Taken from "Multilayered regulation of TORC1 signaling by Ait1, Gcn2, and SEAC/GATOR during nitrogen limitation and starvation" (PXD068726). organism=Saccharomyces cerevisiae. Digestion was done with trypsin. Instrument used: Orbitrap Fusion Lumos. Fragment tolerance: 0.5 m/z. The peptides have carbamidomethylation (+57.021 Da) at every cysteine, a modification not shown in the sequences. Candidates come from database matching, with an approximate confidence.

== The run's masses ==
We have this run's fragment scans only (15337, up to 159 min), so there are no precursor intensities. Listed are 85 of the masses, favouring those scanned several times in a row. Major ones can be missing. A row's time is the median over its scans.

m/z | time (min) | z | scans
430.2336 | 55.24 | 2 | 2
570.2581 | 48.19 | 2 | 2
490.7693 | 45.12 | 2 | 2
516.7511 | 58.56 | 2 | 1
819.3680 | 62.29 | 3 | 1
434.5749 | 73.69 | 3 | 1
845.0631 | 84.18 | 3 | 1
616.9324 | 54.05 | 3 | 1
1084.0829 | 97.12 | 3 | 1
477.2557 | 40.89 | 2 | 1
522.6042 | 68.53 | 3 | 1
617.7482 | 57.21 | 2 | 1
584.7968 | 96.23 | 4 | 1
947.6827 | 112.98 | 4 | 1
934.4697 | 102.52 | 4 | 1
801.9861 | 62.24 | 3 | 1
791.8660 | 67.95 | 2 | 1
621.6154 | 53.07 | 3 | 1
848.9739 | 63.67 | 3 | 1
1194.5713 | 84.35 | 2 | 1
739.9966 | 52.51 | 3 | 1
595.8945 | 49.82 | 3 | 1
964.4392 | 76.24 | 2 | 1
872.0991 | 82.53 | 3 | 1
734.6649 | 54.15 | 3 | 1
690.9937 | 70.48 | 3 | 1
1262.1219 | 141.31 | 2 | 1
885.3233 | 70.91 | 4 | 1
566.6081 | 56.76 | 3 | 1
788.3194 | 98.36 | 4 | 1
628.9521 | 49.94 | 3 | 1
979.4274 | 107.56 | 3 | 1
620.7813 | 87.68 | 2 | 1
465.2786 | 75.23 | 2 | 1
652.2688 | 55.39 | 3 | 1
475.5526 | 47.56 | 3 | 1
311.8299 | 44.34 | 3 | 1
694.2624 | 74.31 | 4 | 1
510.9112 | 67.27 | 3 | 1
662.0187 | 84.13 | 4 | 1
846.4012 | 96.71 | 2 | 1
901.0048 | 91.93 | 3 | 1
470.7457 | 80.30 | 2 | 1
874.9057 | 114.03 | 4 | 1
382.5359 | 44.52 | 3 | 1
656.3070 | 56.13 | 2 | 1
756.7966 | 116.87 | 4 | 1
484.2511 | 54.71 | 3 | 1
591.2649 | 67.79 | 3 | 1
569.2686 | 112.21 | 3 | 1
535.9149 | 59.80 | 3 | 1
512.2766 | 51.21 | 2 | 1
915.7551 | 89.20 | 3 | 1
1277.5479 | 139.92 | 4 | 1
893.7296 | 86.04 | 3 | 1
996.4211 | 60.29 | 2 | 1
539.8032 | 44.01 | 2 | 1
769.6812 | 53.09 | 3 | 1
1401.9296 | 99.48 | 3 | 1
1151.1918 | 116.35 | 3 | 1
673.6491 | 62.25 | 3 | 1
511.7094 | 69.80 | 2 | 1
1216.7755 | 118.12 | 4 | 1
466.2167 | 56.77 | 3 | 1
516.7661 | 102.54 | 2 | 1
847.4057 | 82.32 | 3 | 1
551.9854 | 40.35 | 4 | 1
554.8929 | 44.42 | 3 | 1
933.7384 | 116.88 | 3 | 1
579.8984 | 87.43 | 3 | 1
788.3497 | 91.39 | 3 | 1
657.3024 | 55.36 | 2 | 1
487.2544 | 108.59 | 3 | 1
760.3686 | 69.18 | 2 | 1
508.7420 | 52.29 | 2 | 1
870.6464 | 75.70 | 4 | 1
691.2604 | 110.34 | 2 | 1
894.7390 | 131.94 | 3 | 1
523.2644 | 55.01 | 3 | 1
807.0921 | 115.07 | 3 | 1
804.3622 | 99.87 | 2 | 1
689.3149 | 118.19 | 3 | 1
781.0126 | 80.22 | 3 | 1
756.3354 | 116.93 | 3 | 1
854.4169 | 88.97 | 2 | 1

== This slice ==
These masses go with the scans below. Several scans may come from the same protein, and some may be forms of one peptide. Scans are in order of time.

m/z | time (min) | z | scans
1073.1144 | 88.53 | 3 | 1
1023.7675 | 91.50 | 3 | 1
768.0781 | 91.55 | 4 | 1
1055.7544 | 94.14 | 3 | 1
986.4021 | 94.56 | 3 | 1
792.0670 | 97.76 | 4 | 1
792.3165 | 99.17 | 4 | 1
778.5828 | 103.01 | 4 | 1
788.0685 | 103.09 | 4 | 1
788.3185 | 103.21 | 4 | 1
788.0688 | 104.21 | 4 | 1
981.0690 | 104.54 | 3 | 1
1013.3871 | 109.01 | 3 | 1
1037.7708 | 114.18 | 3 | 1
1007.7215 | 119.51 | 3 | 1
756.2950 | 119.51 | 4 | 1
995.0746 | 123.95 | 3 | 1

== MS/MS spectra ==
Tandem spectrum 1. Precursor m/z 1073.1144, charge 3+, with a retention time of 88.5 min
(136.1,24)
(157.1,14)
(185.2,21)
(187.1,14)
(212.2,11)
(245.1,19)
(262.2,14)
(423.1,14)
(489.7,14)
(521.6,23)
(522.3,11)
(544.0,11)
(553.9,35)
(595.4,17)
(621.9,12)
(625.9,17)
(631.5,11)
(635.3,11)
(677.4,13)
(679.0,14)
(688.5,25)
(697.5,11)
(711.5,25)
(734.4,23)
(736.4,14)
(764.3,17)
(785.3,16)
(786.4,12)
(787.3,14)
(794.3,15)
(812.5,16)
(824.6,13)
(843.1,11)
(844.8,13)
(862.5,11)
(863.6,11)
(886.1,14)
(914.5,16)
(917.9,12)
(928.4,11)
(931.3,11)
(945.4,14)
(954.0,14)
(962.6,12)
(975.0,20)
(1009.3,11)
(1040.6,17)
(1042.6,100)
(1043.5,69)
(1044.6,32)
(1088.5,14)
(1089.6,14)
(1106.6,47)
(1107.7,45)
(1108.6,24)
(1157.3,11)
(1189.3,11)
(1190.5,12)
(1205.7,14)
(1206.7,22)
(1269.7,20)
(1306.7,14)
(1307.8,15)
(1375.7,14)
Peaks accounted for: y6 = 734.4; y7 = 862.5; y8 = 1009.3; y9 = 1106.6; y9^2 = 553.9; y10 = 1269.7; b15^2 = 844.8; b10-98 = 1189.3; b10-98^2 = 595.4; b12-98 = 1375.7; b12-98^2 = 688.5; b9-98 or y9-18 = 1088.5; Imm-Y = 136.1
First choice: MS(+79.97)DEEHTFETADAGSSATYPM(+15.99)QCSALRK with an M+1 precursor
Match probability: 25%
Other candidates: MSDEEHTFETADAGS(+79.97)SATYPM(+15.99)QCSALRK with an M+1 precursor (confidence 20%); MSDEEHTFETADAGSS(+79.97)ATYPM(+15.99)QCSALRK with an M+1 precursor (confidence 15%); MSDEEHTFETADAGSSAT(+79.97)YPM(+15.99)QCSALRK with an M+1 precursor (confidence 10%)
The peaks do not settle the modification site.
Protein: Eukaryotic translation initiation factor 5A-1 (HYP2, P23301), if the peptide is right

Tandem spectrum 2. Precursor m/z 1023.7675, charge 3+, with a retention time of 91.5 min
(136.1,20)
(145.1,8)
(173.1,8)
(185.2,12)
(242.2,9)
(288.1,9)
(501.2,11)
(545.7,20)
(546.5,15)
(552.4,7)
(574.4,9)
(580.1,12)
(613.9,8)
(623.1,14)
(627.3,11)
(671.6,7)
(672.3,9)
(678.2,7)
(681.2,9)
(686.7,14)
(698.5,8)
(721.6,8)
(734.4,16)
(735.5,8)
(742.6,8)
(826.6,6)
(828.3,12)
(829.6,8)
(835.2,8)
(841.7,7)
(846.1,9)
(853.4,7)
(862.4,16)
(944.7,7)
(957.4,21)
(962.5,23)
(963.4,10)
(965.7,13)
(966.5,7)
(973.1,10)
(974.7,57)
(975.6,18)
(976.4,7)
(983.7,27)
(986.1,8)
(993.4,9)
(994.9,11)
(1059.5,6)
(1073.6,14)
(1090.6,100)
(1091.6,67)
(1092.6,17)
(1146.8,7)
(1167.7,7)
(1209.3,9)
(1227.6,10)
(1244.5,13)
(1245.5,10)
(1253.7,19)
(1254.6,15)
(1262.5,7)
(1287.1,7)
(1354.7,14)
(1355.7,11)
Peaks accounted for: y5 = 574.4; y6 = 734.4; y7 = 862.4; y8 = 993.4; y9 = 1090.6; y9^2 = 545.7; y10 = 1253.7; y10^2 = 627.3; y11 = 1354.7; b5 = 678.2; b10 = 1227.6; y9-17 = 1073.6; b2-98 = 185.2; b5-98 = 580.1; b6-98 = 681.2; b7-98 = 828.3; b10-18 = 1209.3; b11-98 = 1244.5; b11-98^2 = 623.1; b13-98^2 = 686.7; b8-98 or y18^2 = 957.4; Imm-Y = 136.1; y6 13C = 735.5; y9 13C = 1091.6; b11-98 13C = 1245.5; y10 13C = 1254.6; y11 13C = 1355.7
First choice: S(+79.97)DEEHTFETADAGSSATYPMQCSALRK
Match probability: 65%
Other candidates: SDEEHTFET(+79.97)ADAGSSATYPMQCSALRK (confidence 10%); SDEEHTFETADAGS(+79.97)SATYPMQCSALRK (confidence 10%); SDEEHTFETADAGSS(+79.97)ATYPMQCSALRK (confidence 5%)
The peaks do not settle the modification site.
Protein: Eukaryotic translation initiation factor 5A-1 (HYP2, P23301)

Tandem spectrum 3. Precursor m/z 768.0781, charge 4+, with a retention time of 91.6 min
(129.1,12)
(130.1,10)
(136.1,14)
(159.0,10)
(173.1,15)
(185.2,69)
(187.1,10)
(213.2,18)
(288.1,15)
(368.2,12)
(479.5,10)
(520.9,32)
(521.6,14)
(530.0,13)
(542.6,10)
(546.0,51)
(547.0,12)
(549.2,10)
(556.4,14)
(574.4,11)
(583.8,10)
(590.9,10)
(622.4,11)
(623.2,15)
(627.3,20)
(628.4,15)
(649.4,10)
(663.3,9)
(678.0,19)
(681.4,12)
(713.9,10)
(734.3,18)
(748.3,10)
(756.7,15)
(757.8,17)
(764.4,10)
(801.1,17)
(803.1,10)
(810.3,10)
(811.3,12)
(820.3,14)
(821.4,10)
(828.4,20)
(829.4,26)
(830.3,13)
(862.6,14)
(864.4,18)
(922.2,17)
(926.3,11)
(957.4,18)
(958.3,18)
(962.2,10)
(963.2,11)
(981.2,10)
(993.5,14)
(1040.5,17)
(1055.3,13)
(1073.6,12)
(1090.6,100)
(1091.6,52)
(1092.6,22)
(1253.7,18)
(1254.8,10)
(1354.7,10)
Peaks accounted for: y5 = 574.4; y6 = 734.3; y7 = 862.6; y8 = 993.5; y9 = 1090.6; y9^2 = 546.0; y10 = 1253.7; y10^2 = 627.3; y11 = 1354.7; y15^2 = 829.4; y16^2 = 864.4; y17^2 = 922.2; b7 = 926.3; b8 = 1055.3; y1-18 = 129.1; y5-18 = 556.4; b2-98 = 185.2; b7-98 = 828.4; b8-98^2 = 479.5; b9-98^2 = 530.0; y11^2 or b5 = 678.0; b8-98 or y18^2 = 957.4; Imm-Y = 136.1; y9 13C = 1091.6; y10 13C = 1254.8
First choice: S(+79.97)DEEHTFETADAGSSATYPMQCSALRK
Match probability: 65%
Other candidates: SDEEHT(+79.97)FETADAGSSATYPMQCSALRK (confidence 30%)
The peaks do not settle the modification site.
Protein: Eukaryotic translation initiation factor 5A-1 (HYP2, P23301)

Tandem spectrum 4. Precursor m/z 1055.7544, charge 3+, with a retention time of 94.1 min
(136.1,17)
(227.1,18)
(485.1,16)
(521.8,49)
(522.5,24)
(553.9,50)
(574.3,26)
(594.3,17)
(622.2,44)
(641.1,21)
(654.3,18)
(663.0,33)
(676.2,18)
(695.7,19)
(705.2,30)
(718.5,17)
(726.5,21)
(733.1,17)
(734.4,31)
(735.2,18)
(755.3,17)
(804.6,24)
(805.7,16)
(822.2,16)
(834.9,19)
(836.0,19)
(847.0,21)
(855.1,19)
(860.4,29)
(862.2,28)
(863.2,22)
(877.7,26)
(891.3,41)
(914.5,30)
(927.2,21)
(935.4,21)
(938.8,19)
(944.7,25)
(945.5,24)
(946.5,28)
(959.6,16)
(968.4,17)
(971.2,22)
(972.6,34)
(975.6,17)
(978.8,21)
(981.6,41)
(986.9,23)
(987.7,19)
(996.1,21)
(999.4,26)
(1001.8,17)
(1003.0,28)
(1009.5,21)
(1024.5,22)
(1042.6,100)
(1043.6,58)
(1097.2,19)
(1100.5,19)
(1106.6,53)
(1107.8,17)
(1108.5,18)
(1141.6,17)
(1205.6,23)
Peaks accounted for: y5 = 574.3; y6 = 734.4; y8 = 1009.5; y9 = 1106.6; y9^2 = 553.9; b10^2 = 654.3; b11-98^2 = 663.0; b18-98^2 = 981.6; Imm-Y = 136.1; y6 13C = 735.2; y9 13C = 1107.8
First choice: S(+79.97)DEEHT(+79.97)FETADAGSSATYPM(+15.99)QCSALRK
Match probability: 25%
Other candidates: S(+79.97)DEEHTFETADAGSSAT(+79.97)YPM(+15.99)QCSALRK (confidence 10%); S(+79.97)DEEHTFET(+79.97)ADAGSSATYPM(+15.99)QCSALRK (confidence 10%); S(+79.97)DEEHTFETADAGSS(+79.97)ATYPM(+15.99)QCSALRK (confidence 5%)
The peaks do not settle the modification site.
Protein: Eukaryotic translation initiation factor 5A-1 (HYP2, P23301), if the peptide is right

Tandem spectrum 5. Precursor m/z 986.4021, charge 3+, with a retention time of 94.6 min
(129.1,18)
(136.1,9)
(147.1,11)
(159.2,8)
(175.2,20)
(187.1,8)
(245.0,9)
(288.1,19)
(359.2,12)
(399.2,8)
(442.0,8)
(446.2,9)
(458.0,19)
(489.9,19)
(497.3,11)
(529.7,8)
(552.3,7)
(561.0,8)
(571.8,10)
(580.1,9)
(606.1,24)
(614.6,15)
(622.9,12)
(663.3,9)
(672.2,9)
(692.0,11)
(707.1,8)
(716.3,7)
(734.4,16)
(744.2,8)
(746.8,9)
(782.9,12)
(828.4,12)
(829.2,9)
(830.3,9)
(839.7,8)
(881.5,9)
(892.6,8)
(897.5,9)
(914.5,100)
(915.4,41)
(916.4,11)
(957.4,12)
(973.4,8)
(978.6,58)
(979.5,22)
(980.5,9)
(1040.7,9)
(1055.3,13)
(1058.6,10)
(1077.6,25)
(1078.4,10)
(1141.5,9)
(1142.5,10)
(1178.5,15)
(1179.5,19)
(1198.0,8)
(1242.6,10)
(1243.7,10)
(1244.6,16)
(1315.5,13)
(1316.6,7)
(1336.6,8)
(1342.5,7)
Peaks accounted for: y1 = 175.2; y2 = 288.1; y3 = 359.2; y4 = 446.2; y5 = 606.1; y6 = 734.4; y7 = 881.5; y8 = 978.6; y8^2 = 489.9; y9 = 1141.5; y10 = 1242.6; y13^2 = 744.2; b8 = 1055.3; b11 = 1342.5; b12^2 = 707.1; y6-18 = 716.3; b5-98 = 580.1; b7-98 = 828.4; b8-98 = 957.4; b9-98^2 = 529.7; b11-98 = 1244.6; b11-98^2 = 622.9; b12-98 = 1315.5; y24^3 or y17-18^2 = 892.6; Imm-Y = 136.1; y8 13C = 979.5; y10 13C = 1243.7; b12-98 13C = 1316.6
First choice: S(+79.97)DEEHTFETADAGSSATYPM(+15.99)QCSALR
Match probability: 65%
Other candidates: SDEEHT(+79.97)FETADAGSSATYPM(+15.99)QCSALR (confidence 30%)
The peaks do not settle the modification site.
Protein: Eukaryotic translation initiation factor 5A-1 (HYP2, P23301)

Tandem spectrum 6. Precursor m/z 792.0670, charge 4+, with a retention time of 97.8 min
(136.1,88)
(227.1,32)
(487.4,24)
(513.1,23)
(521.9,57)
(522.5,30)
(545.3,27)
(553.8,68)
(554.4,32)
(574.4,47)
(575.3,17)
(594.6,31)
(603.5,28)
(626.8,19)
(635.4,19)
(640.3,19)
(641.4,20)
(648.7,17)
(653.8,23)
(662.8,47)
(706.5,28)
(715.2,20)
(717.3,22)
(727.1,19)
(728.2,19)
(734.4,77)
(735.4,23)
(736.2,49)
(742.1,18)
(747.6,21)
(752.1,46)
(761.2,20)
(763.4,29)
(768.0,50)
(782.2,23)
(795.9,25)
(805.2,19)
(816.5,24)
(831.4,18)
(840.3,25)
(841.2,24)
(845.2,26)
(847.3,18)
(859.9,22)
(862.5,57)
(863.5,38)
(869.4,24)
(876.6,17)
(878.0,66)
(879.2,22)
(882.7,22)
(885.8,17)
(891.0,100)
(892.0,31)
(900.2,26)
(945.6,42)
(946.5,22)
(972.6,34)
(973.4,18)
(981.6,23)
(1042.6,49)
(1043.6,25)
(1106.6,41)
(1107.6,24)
Peaks accounted for: y4 = 487.4; y5 = 574.4; y6 = 734.4; y7 = 862.5; y9 = 1106.6; y9^2 = 553.8; y10^2 = 635.4; y13^2 = 805.2; y20^3 = 747.6; b13^2 = 736.2; b6-18 = 761.2; b17-98^2 = 900.2; b18-98^2 = 981.6; a4 = 513.1; p-98^4 = 768.0; Imm-Y = 136.1; y5 13C = 575.3; y6 13C = 735.4; y7 13C = 863.5; y9 13C = 1107.6
First choice: S(+79.97)DEEHTFETADAGSS(+79.97)ATYPM(+15.99)QCSALRK
Match probability: 25%
Other candidates: SDEEHT(+79.97)FETADAGSS(+79.97)ATYPM(+15.99)QCSALRK (confidence 10%); S(+79.97)DEEHTFETADAGS(+79.97)SATYPM(+15.99)QCSALRK (confidence 10%); S(+79.97)DEEHTFETADAGSSAT(+79.97)YPM(+15.99)QCSALRK (confidence 10%)
The peaks do not settle the modification site.
Protein: Eukaryotic translation initiation factor 5A-1 (HYP2, P23301), if the peptide is right

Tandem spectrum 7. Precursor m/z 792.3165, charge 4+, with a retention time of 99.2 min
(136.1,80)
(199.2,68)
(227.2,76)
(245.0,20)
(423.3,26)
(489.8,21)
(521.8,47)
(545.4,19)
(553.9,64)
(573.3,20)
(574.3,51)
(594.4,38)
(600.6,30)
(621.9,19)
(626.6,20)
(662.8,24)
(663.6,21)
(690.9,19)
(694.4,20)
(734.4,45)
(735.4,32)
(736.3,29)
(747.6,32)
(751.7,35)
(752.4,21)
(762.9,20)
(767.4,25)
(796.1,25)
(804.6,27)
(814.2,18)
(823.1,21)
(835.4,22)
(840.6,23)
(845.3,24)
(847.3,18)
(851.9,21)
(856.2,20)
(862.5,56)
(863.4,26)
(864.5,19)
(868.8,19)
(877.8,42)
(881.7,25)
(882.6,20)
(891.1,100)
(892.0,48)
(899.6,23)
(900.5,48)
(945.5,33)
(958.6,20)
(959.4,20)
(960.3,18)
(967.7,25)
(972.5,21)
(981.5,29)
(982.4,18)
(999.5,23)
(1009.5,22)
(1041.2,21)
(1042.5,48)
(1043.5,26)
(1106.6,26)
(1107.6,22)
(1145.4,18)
Peaks accounted for: no assignments
First choice: unknown

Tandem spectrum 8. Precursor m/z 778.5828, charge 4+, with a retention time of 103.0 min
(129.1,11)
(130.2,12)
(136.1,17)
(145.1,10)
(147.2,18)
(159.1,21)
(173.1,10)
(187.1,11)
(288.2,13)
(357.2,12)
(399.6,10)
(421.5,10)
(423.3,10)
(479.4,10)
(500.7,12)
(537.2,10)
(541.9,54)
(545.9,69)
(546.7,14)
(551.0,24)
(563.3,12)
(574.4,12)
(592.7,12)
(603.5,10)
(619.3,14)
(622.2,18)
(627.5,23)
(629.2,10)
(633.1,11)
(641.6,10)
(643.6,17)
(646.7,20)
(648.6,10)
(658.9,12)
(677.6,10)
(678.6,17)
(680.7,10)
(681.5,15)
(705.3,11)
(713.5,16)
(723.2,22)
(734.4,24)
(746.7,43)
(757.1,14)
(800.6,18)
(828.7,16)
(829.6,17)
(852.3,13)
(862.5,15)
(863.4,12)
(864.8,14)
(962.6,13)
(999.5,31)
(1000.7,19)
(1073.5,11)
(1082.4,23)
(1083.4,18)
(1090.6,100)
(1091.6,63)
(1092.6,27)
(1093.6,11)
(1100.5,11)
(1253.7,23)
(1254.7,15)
Peaks accounted for: y1 = 147.2; y5 = 574.4; y6 = 734.4; y7 = 862.5; y9 = 1090.6; y9^2 = 545.9; y10 = 1253.7; y10^2 = 627.5; y12^2 = 713.5; y16^2 = 864.8; y1-18 = 129.1; y1-17 = 130.2; y9-17 = 1073.5; b5-98 = 622.2; b6-98 = 723.2; b8-98 = 999.5; b9-98 = 1100.5; b9-98^2 = 551.0; b18-98^2 = 962.6; y13^2 or b13^2 = 757.1; y14^2 or b14^2 = 800.6; Imm-Y = 136.1; b8-98 13C = 1000.7; y9 13C = 1091.6; y10 13C = 1254.7
First choice: (+42.01)-S(+79.97)DEEHTFETADAGSSATYPMQCSALRK
Match probability: 70%
Other candidates: (+42.01)-SDEEHT(+79.97)FETADAGSSATYPMQCSALRK (confidence 25%)
The peaks do not settle the modification site.
Protein: Eukaryotic translation initiation factor 5A-1 (HYP2, P23301)

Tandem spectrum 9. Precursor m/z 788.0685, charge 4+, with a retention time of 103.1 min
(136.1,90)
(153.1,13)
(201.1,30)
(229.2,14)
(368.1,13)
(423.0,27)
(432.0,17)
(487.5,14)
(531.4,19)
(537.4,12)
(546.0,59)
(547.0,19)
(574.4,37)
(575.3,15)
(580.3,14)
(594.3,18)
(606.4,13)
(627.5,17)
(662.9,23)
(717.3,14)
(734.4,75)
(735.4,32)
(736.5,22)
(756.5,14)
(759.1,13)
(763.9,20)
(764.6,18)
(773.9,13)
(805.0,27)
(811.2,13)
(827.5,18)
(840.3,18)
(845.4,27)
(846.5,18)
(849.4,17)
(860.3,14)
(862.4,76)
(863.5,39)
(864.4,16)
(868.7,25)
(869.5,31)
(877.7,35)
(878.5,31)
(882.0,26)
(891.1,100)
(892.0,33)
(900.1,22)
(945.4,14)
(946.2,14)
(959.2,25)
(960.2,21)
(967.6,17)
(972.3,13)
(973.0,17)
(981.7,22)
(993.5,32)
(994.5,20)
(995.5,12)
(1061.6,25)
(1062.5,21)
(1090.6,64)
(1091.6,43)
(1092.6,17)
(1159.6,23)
Peaks accounted for: y4 = 487.5; y5 = 574.4; y6 = 734.4; y7 = 862.4; y8 = 993.5; y9 = 1090.6; y9^2 = 546.0; y10^2 = 627.5; b11-98^2 = 662.9; b16-98^2 = 849.4; b17-98^2 = 900.1; b18-98^2 = 981.7; b21-98^2 = 1159.6; p-98^4 = 763.9; Imm-Y = 136.1; y5 13C = 575.3; y6 13C = 735.4; y7 13C = 863.5; y8 13C = 994.5; y9 13C = 1091.6
First choice: S(+79.97)DEEHTFET(+79.97)ADAGSSATYPMQCSALRK
Match probability: 20%
Other candidates: S(+79.97)DEEHT(+79.97)FETADAGSSATYPMQCSALRK (confidence 15%); S(+79.97)DEEHTFETADAGS(+79.97)SATYPMQCSALRK (confidence 10%); S(+79.97)DEEHTFETADAGSS(+79.97)ATYPMQCSALRK (confidence 10%)
The peaks do not settle the modification site.
Protein: Eukaryotic translation initiation factor 5A-1 (HYP2, P23301), if the peptide is right

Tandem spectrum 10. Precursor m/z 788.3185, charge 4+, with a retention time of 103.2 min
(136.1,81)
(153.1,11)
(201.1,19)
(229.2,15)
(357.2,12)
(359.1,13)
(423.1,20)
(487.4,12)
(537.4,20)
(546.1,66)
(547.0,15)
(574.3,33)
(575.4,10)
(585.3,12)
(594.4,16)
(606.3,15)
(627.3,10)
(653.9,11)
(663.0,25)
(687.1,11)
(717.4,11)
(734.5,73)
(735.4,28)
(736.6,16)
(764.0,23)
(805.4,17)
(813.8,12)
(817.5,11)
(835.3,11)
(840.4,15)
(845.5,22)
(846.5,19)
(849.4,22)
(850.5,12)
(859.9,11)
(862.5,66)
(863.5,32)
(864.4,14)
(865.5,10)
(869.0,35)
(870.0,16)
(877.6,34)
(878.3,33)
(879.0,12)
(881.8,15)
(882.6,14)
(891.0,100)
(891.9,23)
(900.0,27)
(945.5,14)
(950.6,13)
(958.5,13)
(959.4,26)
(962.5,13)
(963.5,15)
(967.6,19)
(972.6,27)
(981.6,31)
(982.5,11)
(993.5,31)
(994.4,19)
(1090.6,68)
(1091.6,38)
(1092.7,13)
Peaks accounted for: y4 = 487.4; y5 = 574.3; y6 = 734.5; y7 = 862.5; y8 = 993.5; y9 = 1090.6; y9^2 = 546.1; y10^2 = 627.3; y14^2 = 840.4; y15^2 = 869.0; y6-17 = 717.4; y7-17 = 845.5; b15-98^2 = 813.8; b16-98^2 = 849.4; b17-98^2 = 900.0; b18-98^2 = 981.6; p-98^4 = 764.0; Imm-Y = 136.1; y5 13C = 575.4; y6 13C = 735.4; y7 13C = 863.5; y8 13C = 994.4; y9 13C = 1091.6
First choice: S(+79.97)DEEHTFETADAGSS(+79.97)ATYPMQCSALRK with an M+1 precursor
Match probability: 20%
Other candidates: SDEEHTFET(+79.97)ADAGSS(+79.97)ATYPMQCSALRK with an M+1 precursor (confidence 15%); S(+79.97)DEEHTFETADAGS(+79.97)SATYPMQCSALRK with an M+1 precursor (confidence 10%); S(+79.97)DEEHTFET(+79.97)ADAGSSATYPMQCSALRK with an M+1 precursor (confidence 10%)
The peaks do not settle the modification site.
Protein: Eukaryotic translation initiation factor 5A-1 (HYP2, P23301), if the peptide is right

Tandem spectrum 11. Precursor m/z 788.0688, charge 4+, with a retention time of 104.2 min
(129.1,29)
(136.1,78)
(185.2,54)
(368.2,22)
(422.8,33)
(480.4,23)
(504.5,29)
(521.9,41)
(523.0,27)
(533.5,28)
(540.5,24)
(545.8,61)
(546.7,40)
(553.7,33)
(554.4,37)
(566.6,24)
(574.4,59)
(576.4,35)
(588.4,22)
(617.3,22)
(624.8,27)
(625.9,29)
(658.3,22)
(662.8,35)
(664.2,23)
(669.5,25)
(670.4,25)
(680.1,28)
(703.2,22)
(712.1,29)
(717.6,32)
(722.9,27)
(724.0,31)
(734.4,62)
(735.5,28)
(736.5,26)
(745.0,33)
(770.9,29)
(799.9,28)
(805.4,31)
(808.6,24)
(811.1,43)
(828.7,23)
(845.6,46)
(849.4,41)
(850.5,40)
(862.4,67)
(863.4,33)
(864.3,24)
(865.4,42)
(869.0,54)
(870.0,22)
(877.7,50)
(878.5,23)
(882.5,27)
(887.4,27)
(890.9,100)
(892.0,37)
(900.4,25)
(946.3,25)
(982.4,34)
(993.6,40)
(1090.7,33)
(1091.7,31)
Peaks accounted for: y5 = 574.4; y6 = 734.4; y7 = 862.4; y8 = 993.6; y9 = 1090.7; y9^2 = 545.8; y15^2 = 869.0; y1-18 = 129.1; b2-98 = 185.2; b12-98^2 = 658.3; b16-98^2 = 849.4; Imm-Y = 136.1; y6 13C = 735.5; y7 13C = 863.4
First choice: S(+79.97)DEEHTFETADAGSS(+79.97)ATYPMQCSALRK
Match probability: 15%
Other candidates: S(+79.97)DEEHTFET(+79.97)ADAGSSATYPMQCSALRK (confidence 15%); S(+79.97)DEEHT(+79.97)FETADAGSSATYPMQCSALRK (confidence 15%); S(+79.97)DEEHTFETADAGSSAT(+79.97)YPMQCSALRK (confidence 15%)
The peaks do not settle the modification site.
Protein: Eukaryotic translation initiation factor 5A-1 (HYP2, P23301), if the peptide is right

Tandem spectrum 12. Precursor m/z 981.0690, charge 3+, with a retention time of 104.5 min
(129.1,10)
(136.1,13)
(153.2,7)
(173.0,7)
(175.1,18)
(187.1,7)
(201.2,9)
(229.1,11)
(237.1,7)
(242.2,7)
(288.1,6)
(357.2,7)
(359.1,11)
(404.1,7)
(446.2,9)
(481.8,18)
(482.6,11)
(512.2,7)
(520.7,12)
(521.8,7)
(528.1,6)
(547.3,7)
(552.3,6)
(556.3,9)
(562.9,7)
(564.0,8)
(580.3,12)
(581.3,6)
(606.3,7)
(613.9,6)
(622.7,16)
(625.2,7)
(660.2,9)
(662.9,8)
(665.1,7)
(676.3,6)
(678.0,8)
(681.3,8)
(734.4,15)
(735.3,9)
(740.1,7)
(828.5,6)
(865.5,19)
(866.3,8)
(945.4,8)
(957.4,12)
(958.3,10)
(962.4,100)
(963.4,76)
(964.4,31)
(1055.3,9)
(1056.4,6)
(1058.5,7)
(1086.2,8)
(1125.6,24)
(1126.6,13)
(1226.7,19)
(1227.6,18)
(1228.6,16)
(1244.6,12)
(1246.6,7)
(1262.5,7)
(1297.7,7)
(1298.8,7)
Peaks accounted for: y1 = 175.1; y3 = 359.1; y5 = 606.3; y6 = 734.4; y7 = 865.5; y8 = 962.4; y8^2 = 481.8; y9 = 1125.6; y10 = 1226.7; y10^2 = 613.9; y11 = 1297.7; b8 = 1055.3; y8-17 = 945.4; b5-98 = 580.3; b5-18 = 660.2; b6-98 = 681.3; b8-98 = 957.4; b9-98 = 1058.5; b11-98 = 1244.6; b11-98^2 = 622.7; Imm-Y = 136.1; b5-98 13C = 581.3; y7 13C = 866.3; y8 13C = 963.4; b8 13C = 1056.4; y9 13C = 1126.6; y10 13C = 1227.6; y11 13C = 1298.8
First choice: S(+79.97)DEEHTFETADAGSSATYPMQCSALR
Match probability: 90%
Other candidates: SDEEHT(+79.97)FETADAGSSATYPMQCSALR (confidence 10%)
The peaks do not settle the modification site.
Protein: Eukaryotic translation initiation factor 5A-1 (HYP2, P23301)

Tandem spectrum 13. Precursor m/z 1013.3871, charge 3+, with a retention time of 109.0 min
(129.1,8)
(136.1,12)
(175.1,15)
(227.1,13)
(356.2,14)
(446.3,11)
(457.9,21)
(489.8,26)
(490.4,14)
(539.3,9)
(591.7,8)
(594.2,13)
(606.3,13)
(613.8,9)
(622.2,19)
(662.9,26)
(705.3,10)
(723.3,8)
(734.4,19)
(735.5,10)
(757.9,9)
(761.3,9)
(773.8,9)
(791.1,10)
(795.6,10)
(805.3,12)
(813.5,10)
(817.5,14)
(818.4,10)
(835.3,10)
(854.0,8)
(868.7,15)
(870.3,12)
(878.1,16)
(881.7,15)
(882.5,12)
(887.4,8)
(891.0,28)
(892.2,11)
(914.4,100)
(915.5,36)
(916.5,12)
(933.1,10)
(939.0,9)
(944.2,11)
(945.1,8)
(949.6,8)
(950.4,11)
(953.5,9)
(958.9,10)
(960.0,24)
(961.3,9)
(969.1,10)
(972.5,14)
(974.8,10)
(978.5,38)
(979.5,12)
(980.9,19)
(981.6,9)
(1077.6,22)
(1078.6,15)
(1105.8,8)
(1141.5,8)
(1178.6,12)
Peaks accounted for: y1 = 175.1; y4 = 446.3; y5 = 606.3; y6 = 734.4; y8 = 978.5; y8^2 = 489.8; y9 = 1141.5; b6-98 = 761.3; b11-98^2 = 662.9; b15-18^2 = 854.0; b18-98^2 = 981.6; Imm-Y = 136.1; y6 13C = 735.5; y8 13C = 979.5
First choice: S(+79.97)DEEHT(+79.97)FETADAGSSATYPM(+15.99)QCSALR with an M+1 precursor
Match probability: 25%
Other candidates: S(+79.97)DEEHTFETADAGSSAT(+79.97)YPM(+15.99)QCSALR with an M+1 precursor (confidence 15%); S(+79.97)DEEHTFETADAGSS(+79.97)ATYPM(+15.99)QCSALR with an M+1 precursor (confidence 15%); S(+79.97)DEEHTFETADAGS(+79.97)SATYPM(+15.99)QCSALR with an M+1 precursor (confidence 15%)
The peaks do not settle the modification site.
Protein: Eukaryotic translation initiation factor 5A-1 (HYP2, P23301), if the peptide is right

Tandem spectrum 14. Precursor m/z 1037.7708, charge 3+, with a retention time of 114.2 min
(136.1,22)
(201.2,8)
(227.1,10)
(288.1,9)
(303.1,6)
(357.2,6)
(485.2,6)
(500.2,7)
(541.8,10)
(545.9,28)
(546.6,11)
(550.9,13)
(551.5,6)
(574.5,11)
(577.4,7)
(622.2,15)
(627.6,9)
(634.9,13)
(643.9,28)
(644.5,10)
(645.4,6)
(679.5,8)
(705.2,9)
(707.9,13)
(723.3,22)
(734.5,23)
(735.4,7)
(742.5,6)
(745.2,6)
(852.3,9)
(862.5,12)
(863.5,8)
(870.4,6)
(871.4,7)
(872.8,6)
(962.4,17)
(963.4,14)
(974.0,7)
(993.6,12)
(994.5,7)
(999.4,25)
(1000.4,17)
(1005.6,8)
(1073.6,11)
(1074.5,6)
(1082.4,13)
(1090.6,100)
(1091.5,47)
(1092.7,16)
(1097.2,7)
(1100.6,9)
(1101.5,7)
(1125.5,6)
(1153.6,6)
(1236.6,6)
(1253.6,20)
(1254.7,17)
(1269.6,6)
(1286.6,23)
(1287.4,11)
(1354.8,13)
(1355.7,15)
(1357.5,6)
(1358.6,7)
Peaks accounted for: y2 = 303.1; y5 = 574.5; y6 = 734.5; y7 = 862.5; y8 = 993.6; y9 = 1090.6; y9^2 = 545.9; y10 = 1253.6; y10^2 = 627.6; y11 = 1354.8; b20^2 = 1125.5; y9-17 = 1073.6; y10-17 = 1236.6; b2-98 = 227.1; b4-98 = 485.2; b5-98 = 622.2; b6-98 = 723.3; b8-98 = 999.4; b8-98^2 = 500.2; b9-98 = 1100.6; b9-98^2 = 550.9; b11-98 = 1286.6; b11-98^2 = 643.9; b12-98 = 1357.5; b12-98^2 = 679.5; b13-98^2 = 707.9; Imm-Y = 136.1; y6 13C = 735.4; y7 13C = 863.5; y8 13C = 994.5; b8-98 13C = 1000.4; y9-17 13C = 1074.5; y9 13C = 1091.5; b9-98 13C = 1101.5; y10 13C = 1254.7
First choice: (+42.01)-S(+79.97)DEEHTFETADAGSSATYPMQCSALRK
Match probability: 50%
Other candidates: (+42.01)-SDEEHT(+79.97)FETADAGSSATYPMQCSALRK (confidence 45%)
The peaks do not settle the modification site.
Protein: Eukaryotic translation initiation factor 5A-1 (HYP2, P23301)

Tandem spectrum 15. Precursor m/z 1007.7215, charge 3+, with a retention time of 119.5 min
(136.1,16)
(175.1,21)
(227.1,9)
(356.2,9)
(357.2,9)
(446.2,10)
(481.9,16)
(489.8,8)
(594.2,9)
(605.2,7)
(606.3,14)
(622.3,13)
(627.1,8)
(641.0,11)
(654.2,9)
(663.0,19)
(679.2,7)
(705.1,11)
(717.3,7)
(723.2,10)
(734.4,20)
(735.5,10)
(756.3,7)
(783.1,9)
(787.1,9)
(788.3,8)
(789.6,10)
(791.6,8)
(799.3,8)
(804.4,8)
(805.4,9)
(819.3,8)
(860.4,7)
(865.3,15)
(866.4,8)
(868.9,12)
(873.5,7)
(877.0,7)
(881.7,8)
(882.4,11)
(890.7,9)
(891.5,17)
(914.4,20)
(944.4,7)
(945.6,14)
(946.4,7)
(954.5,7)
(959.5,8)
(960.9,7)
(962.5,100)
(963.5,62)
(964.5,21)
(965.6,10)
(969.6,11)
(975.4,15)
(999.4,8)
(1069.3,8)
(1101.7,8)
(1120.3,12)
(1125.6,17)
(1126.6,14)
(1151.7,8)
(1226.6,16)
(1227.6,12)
Peaks accounted for: y1 = 175.1; y4 = 446.2; y5 = 606.3; y6 = 734.4; y7 = 865.3; y8 = 962.5; y8^2 = 481.9; y9 = 1125.6; y10 = 1226.6; b10^2 = 654.2; b14^2 = 819.3; y6-17 = 717.3; y8-18 = 944.4; y15-18^2 = 791.6; y19-98^2 = 999.4; b10-98^2 = 605.2; b11-98^2 = 663.0; Imm-Y = 136.1; y6 13C = 735.5; y7 13C = 866.4; y8 13C = 963.5; y9 13C = 1126.6; y10 13C = 1227.6
First choice: S(+79.97)DEEHTFET(+79.97)ADAGSSATYPMQCSALR
Match probability: 30%
Other candidates: S(+79.97)DEEHT(+79.97)FETADAGSSATYPMQCSALR (confidence 20%); SDEEHT(+79.97)FET(+79.97)ADAGSSATYPMQCSALR (confidence 10%); S(+79.97)DEEHTFETADAGS(+79.97)SATYPMQCSALR (confidence 10%)
The peaks do not settle the modification site.
Protein: Eukaryotic translation initiation factor 5A-1 (HYP2, P23301), if the peptide is right

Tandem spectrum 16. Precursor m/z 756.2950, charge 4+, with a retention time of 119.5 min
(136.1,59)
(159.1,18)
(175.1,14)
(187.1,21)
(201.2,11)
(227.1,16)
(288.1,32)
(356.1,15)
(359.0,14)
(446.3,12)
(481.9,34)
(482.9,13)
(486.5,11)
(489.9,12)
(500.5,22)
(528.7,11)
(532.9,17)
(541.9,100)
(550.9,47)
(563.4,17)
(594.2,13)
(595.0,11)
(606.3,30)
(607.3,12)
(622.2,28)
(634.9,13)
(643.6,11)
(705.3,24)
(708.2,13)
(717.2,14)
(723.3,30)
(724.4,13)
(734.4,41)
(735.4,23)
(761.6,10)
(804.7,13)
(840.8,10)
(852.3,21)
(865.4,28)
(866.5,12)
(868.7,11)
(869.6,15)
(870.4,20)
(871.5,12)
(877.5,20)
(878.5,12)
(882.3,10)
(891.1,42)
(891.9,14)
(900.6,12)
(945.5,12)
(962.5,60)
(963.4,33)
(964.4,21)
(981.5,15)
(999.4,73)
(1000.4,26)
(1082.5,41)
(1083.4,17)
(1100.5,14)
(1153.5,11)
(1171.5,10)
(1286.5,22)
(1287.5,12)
Peaks accounted for: y1 = 175.1; y2 = 288.1; y4 = 446.3; y5 = 606.3; y6 = 734.4; y7 = 865.4; y8 = 962.5; y8^2 = 481.9; y9^2 = 563.4; y14^2 = 804.7; y19-98^2 = 999.4; b18-98^2 = 981.5; Imm-Y = 136.1; y5 13C = 607.3; y6 13C = 735.4; y7 13C = 866.5; y8 13C = 963.4
First choice: S(+79.97)DEEHTFETADAGSS(+79.97)ATYPMQCSALR with an M+1 precursor
Match probability: 25%
Other candidates: S(+79.97)DEEHTFETADAGS(+79.97)SATYPMQCSALR with an M+1 precursor (confidence 20%); S(+79.97)DEEHTFET(+79.97)ADAGSSATYPMQCSALR with an M+1 precursor (confidence 10%); S(+79.97)DEEHT(+79.97)FETADAGSSATYPMQCSALR with an M+1 precursor (confidence 10%)
The peaks do not settle the modification site.
Protein: Eukaryotic translation initiation factor 5A-1 (HYP2, P23301), if the peptide is right

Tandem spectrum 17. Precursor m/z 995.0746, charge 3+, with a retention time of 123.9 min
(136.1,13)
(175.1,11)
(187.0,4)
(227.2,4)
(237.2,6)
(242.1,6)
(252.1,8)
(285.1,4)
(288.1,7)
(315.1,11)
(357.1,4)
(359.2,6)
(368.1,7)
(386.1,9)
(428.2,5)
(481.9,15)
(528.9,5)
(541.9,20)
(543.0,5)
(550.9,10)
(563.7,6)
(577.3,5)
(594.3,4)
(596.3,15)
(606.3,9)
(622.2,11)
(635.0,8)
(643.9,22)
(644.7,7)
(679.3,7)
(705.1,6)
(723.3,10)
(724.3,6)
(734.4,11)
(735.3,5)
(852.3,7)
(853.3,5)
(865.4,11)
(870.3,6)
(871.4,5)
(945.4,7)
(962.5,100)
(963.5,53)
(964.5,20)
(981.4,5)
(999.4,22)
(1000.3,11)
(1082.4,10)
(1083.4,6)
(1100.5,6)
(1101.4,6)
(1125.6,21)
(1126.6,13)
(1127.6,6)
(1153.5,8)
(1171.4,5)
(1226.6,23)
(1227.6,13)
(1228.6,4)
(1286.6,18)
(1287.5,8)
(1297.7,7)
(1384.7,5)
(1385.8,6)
Peaks accounted for: y1 = 175.1; y2 = 288.1; y3 = 359.2; y5 = 606.3; y6 = 734.4; y7 = 865.4; y8^2 = 481.9; y9 = 1125.6; y10 = 1226.6; y11 = 1297.7; y12 = 1384.7; y20^2 = 1082.4; y4-18 = 428.2; b2-18 = 227.2; b5-18 = 622.2; b6-98 = 723.3; b8-98 = 999.4; b9-98 = 1100.5; b9-98^2 = 550.9; b10-98 = 1171.4; b11-98 = 1286.6; b11-98^2 = 643.9; b12-98^2 = 679.3; Imm-Y = 136.1; b6-98 13C = 724.3; y6 13C = 735.3; b8-98 13C = 1000.3; y9 13C = 1126.6; y10 13C = 1227.6; b11-98 13C = 1287.5
First choice: (+42.01)-SDEEHT(+79.97)FETADAGSSATYPMQCSALR
Match probability: 50%
Other candidates: (+42.01)-S(+79.97)DEEHTFETADAGSSATYPMQCSALR (confidence 30%); (+42.01)-SDEEHTFET(+79.97)ADAGSSATYPMQCSALR (confidence 20%)
The peaks do not settle the modification site.
Protein: Eukaryotic translation initiation factor 5A-1 (HYP2, P23301)

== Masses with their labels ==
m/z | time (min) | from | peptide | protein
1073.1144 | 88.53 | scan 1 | MS(+79.97)DEEHTFETADAGSSATYPM(+15.99)QCSALRK with an M+1 precursor (only a guess) | HYP2, if the peptide is right
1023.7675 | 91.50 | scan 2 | S(+79.97)DEEHTFETADAGSSATYPMQCSALRK (site uncertain) | HYP2
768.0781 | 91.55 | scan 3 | S(+79.97)DEEHTFETADAGSSATYPMQCSALRK (site uncertain) | HYP2
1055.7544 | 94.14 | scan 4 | S(+79.97)DEEHT(+79.97)FETADAGSSATYPM(+15.99)QCSALRK (only a guess) | HYP2, if the peptide is right
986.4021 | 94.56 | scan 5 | S(+79.97)DEEHTFETADAGSSATYPM(+15.99)QCSALR (site uncertain) | HYP2
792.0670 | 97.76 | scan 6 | S(+79.97)DEEHTFETADAGSS(+79.97)ATYPM(+15.99)QCSALRK (only a guess) | HYP2, if the peptide is right
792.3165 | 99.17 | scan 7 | unknown | -
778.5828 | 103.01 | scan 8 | (+42.01)-S(+79.97)DEEHTFETADAGSSATYPMQCSALRK (site uncertain) | HYP2
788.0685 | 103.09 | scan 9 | S(+79.97)DEEHTFET(+79.97)ADAGSSATYPMQCSALRK (only a guess) | HYP2, if the peptide is right
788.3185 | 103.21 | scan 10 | S(+79.97)DEEHTFETADAGSS(+79.97)ATYPMQCSALRK with an M+1 precursor (only a guess) | HYP2, if the peptide is right
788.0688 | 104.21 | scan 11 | S(+79.97)DEEHTFETADAGSS(+79.97)ATYPMQCSALRK (only a guess) | HYP2, if the peptide is right
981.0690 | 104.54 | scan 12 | S(+79.97)DEEHTFETADAGSSATYPMQCSALR (site uncertain) | HYP2
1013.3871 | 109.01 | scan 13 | S(+79.97)DEEHT(+79.97)FETADAGSSATYPM(+15.99)QCSALR with an M+1 precursor (only a guess) | HYP2, if the peptide is right
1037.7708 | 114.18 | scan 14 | (+42.01)-S(+79.97)DEEHTFETADAGSSATYPMQCSALRK (site uncertain) | HYP2
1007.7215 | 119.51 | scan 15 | S(+79.97)DEEHTFET(+79.97)ADAGSSATYPMQCSALR (only a guess) | HYP2, if the peptide is right
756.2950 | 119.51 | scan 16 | S(+79.97)DEEHTFETADAGSS(+79.97)ATYPMQCSALR with an M+1 precursor (only a guess) | HYP2, if the peptide is right
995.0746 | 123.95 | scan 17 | (+42.01)-SDEEHT(+79.97)FETADAGSSATYPMQCSALR (site uncertain) | HYP2

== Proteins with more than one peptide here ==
- Scans 2, 3, 5, 8, 12, 14 and 17: 2 peptides of Eukaryotic translation initiation factor 5A-1 (HYP2, P23301). These scans cover residues 2-28 of its 157 residues. Scans 1, 4, 6, 9, 10, 11, 13, 15 and 16 may belong here too.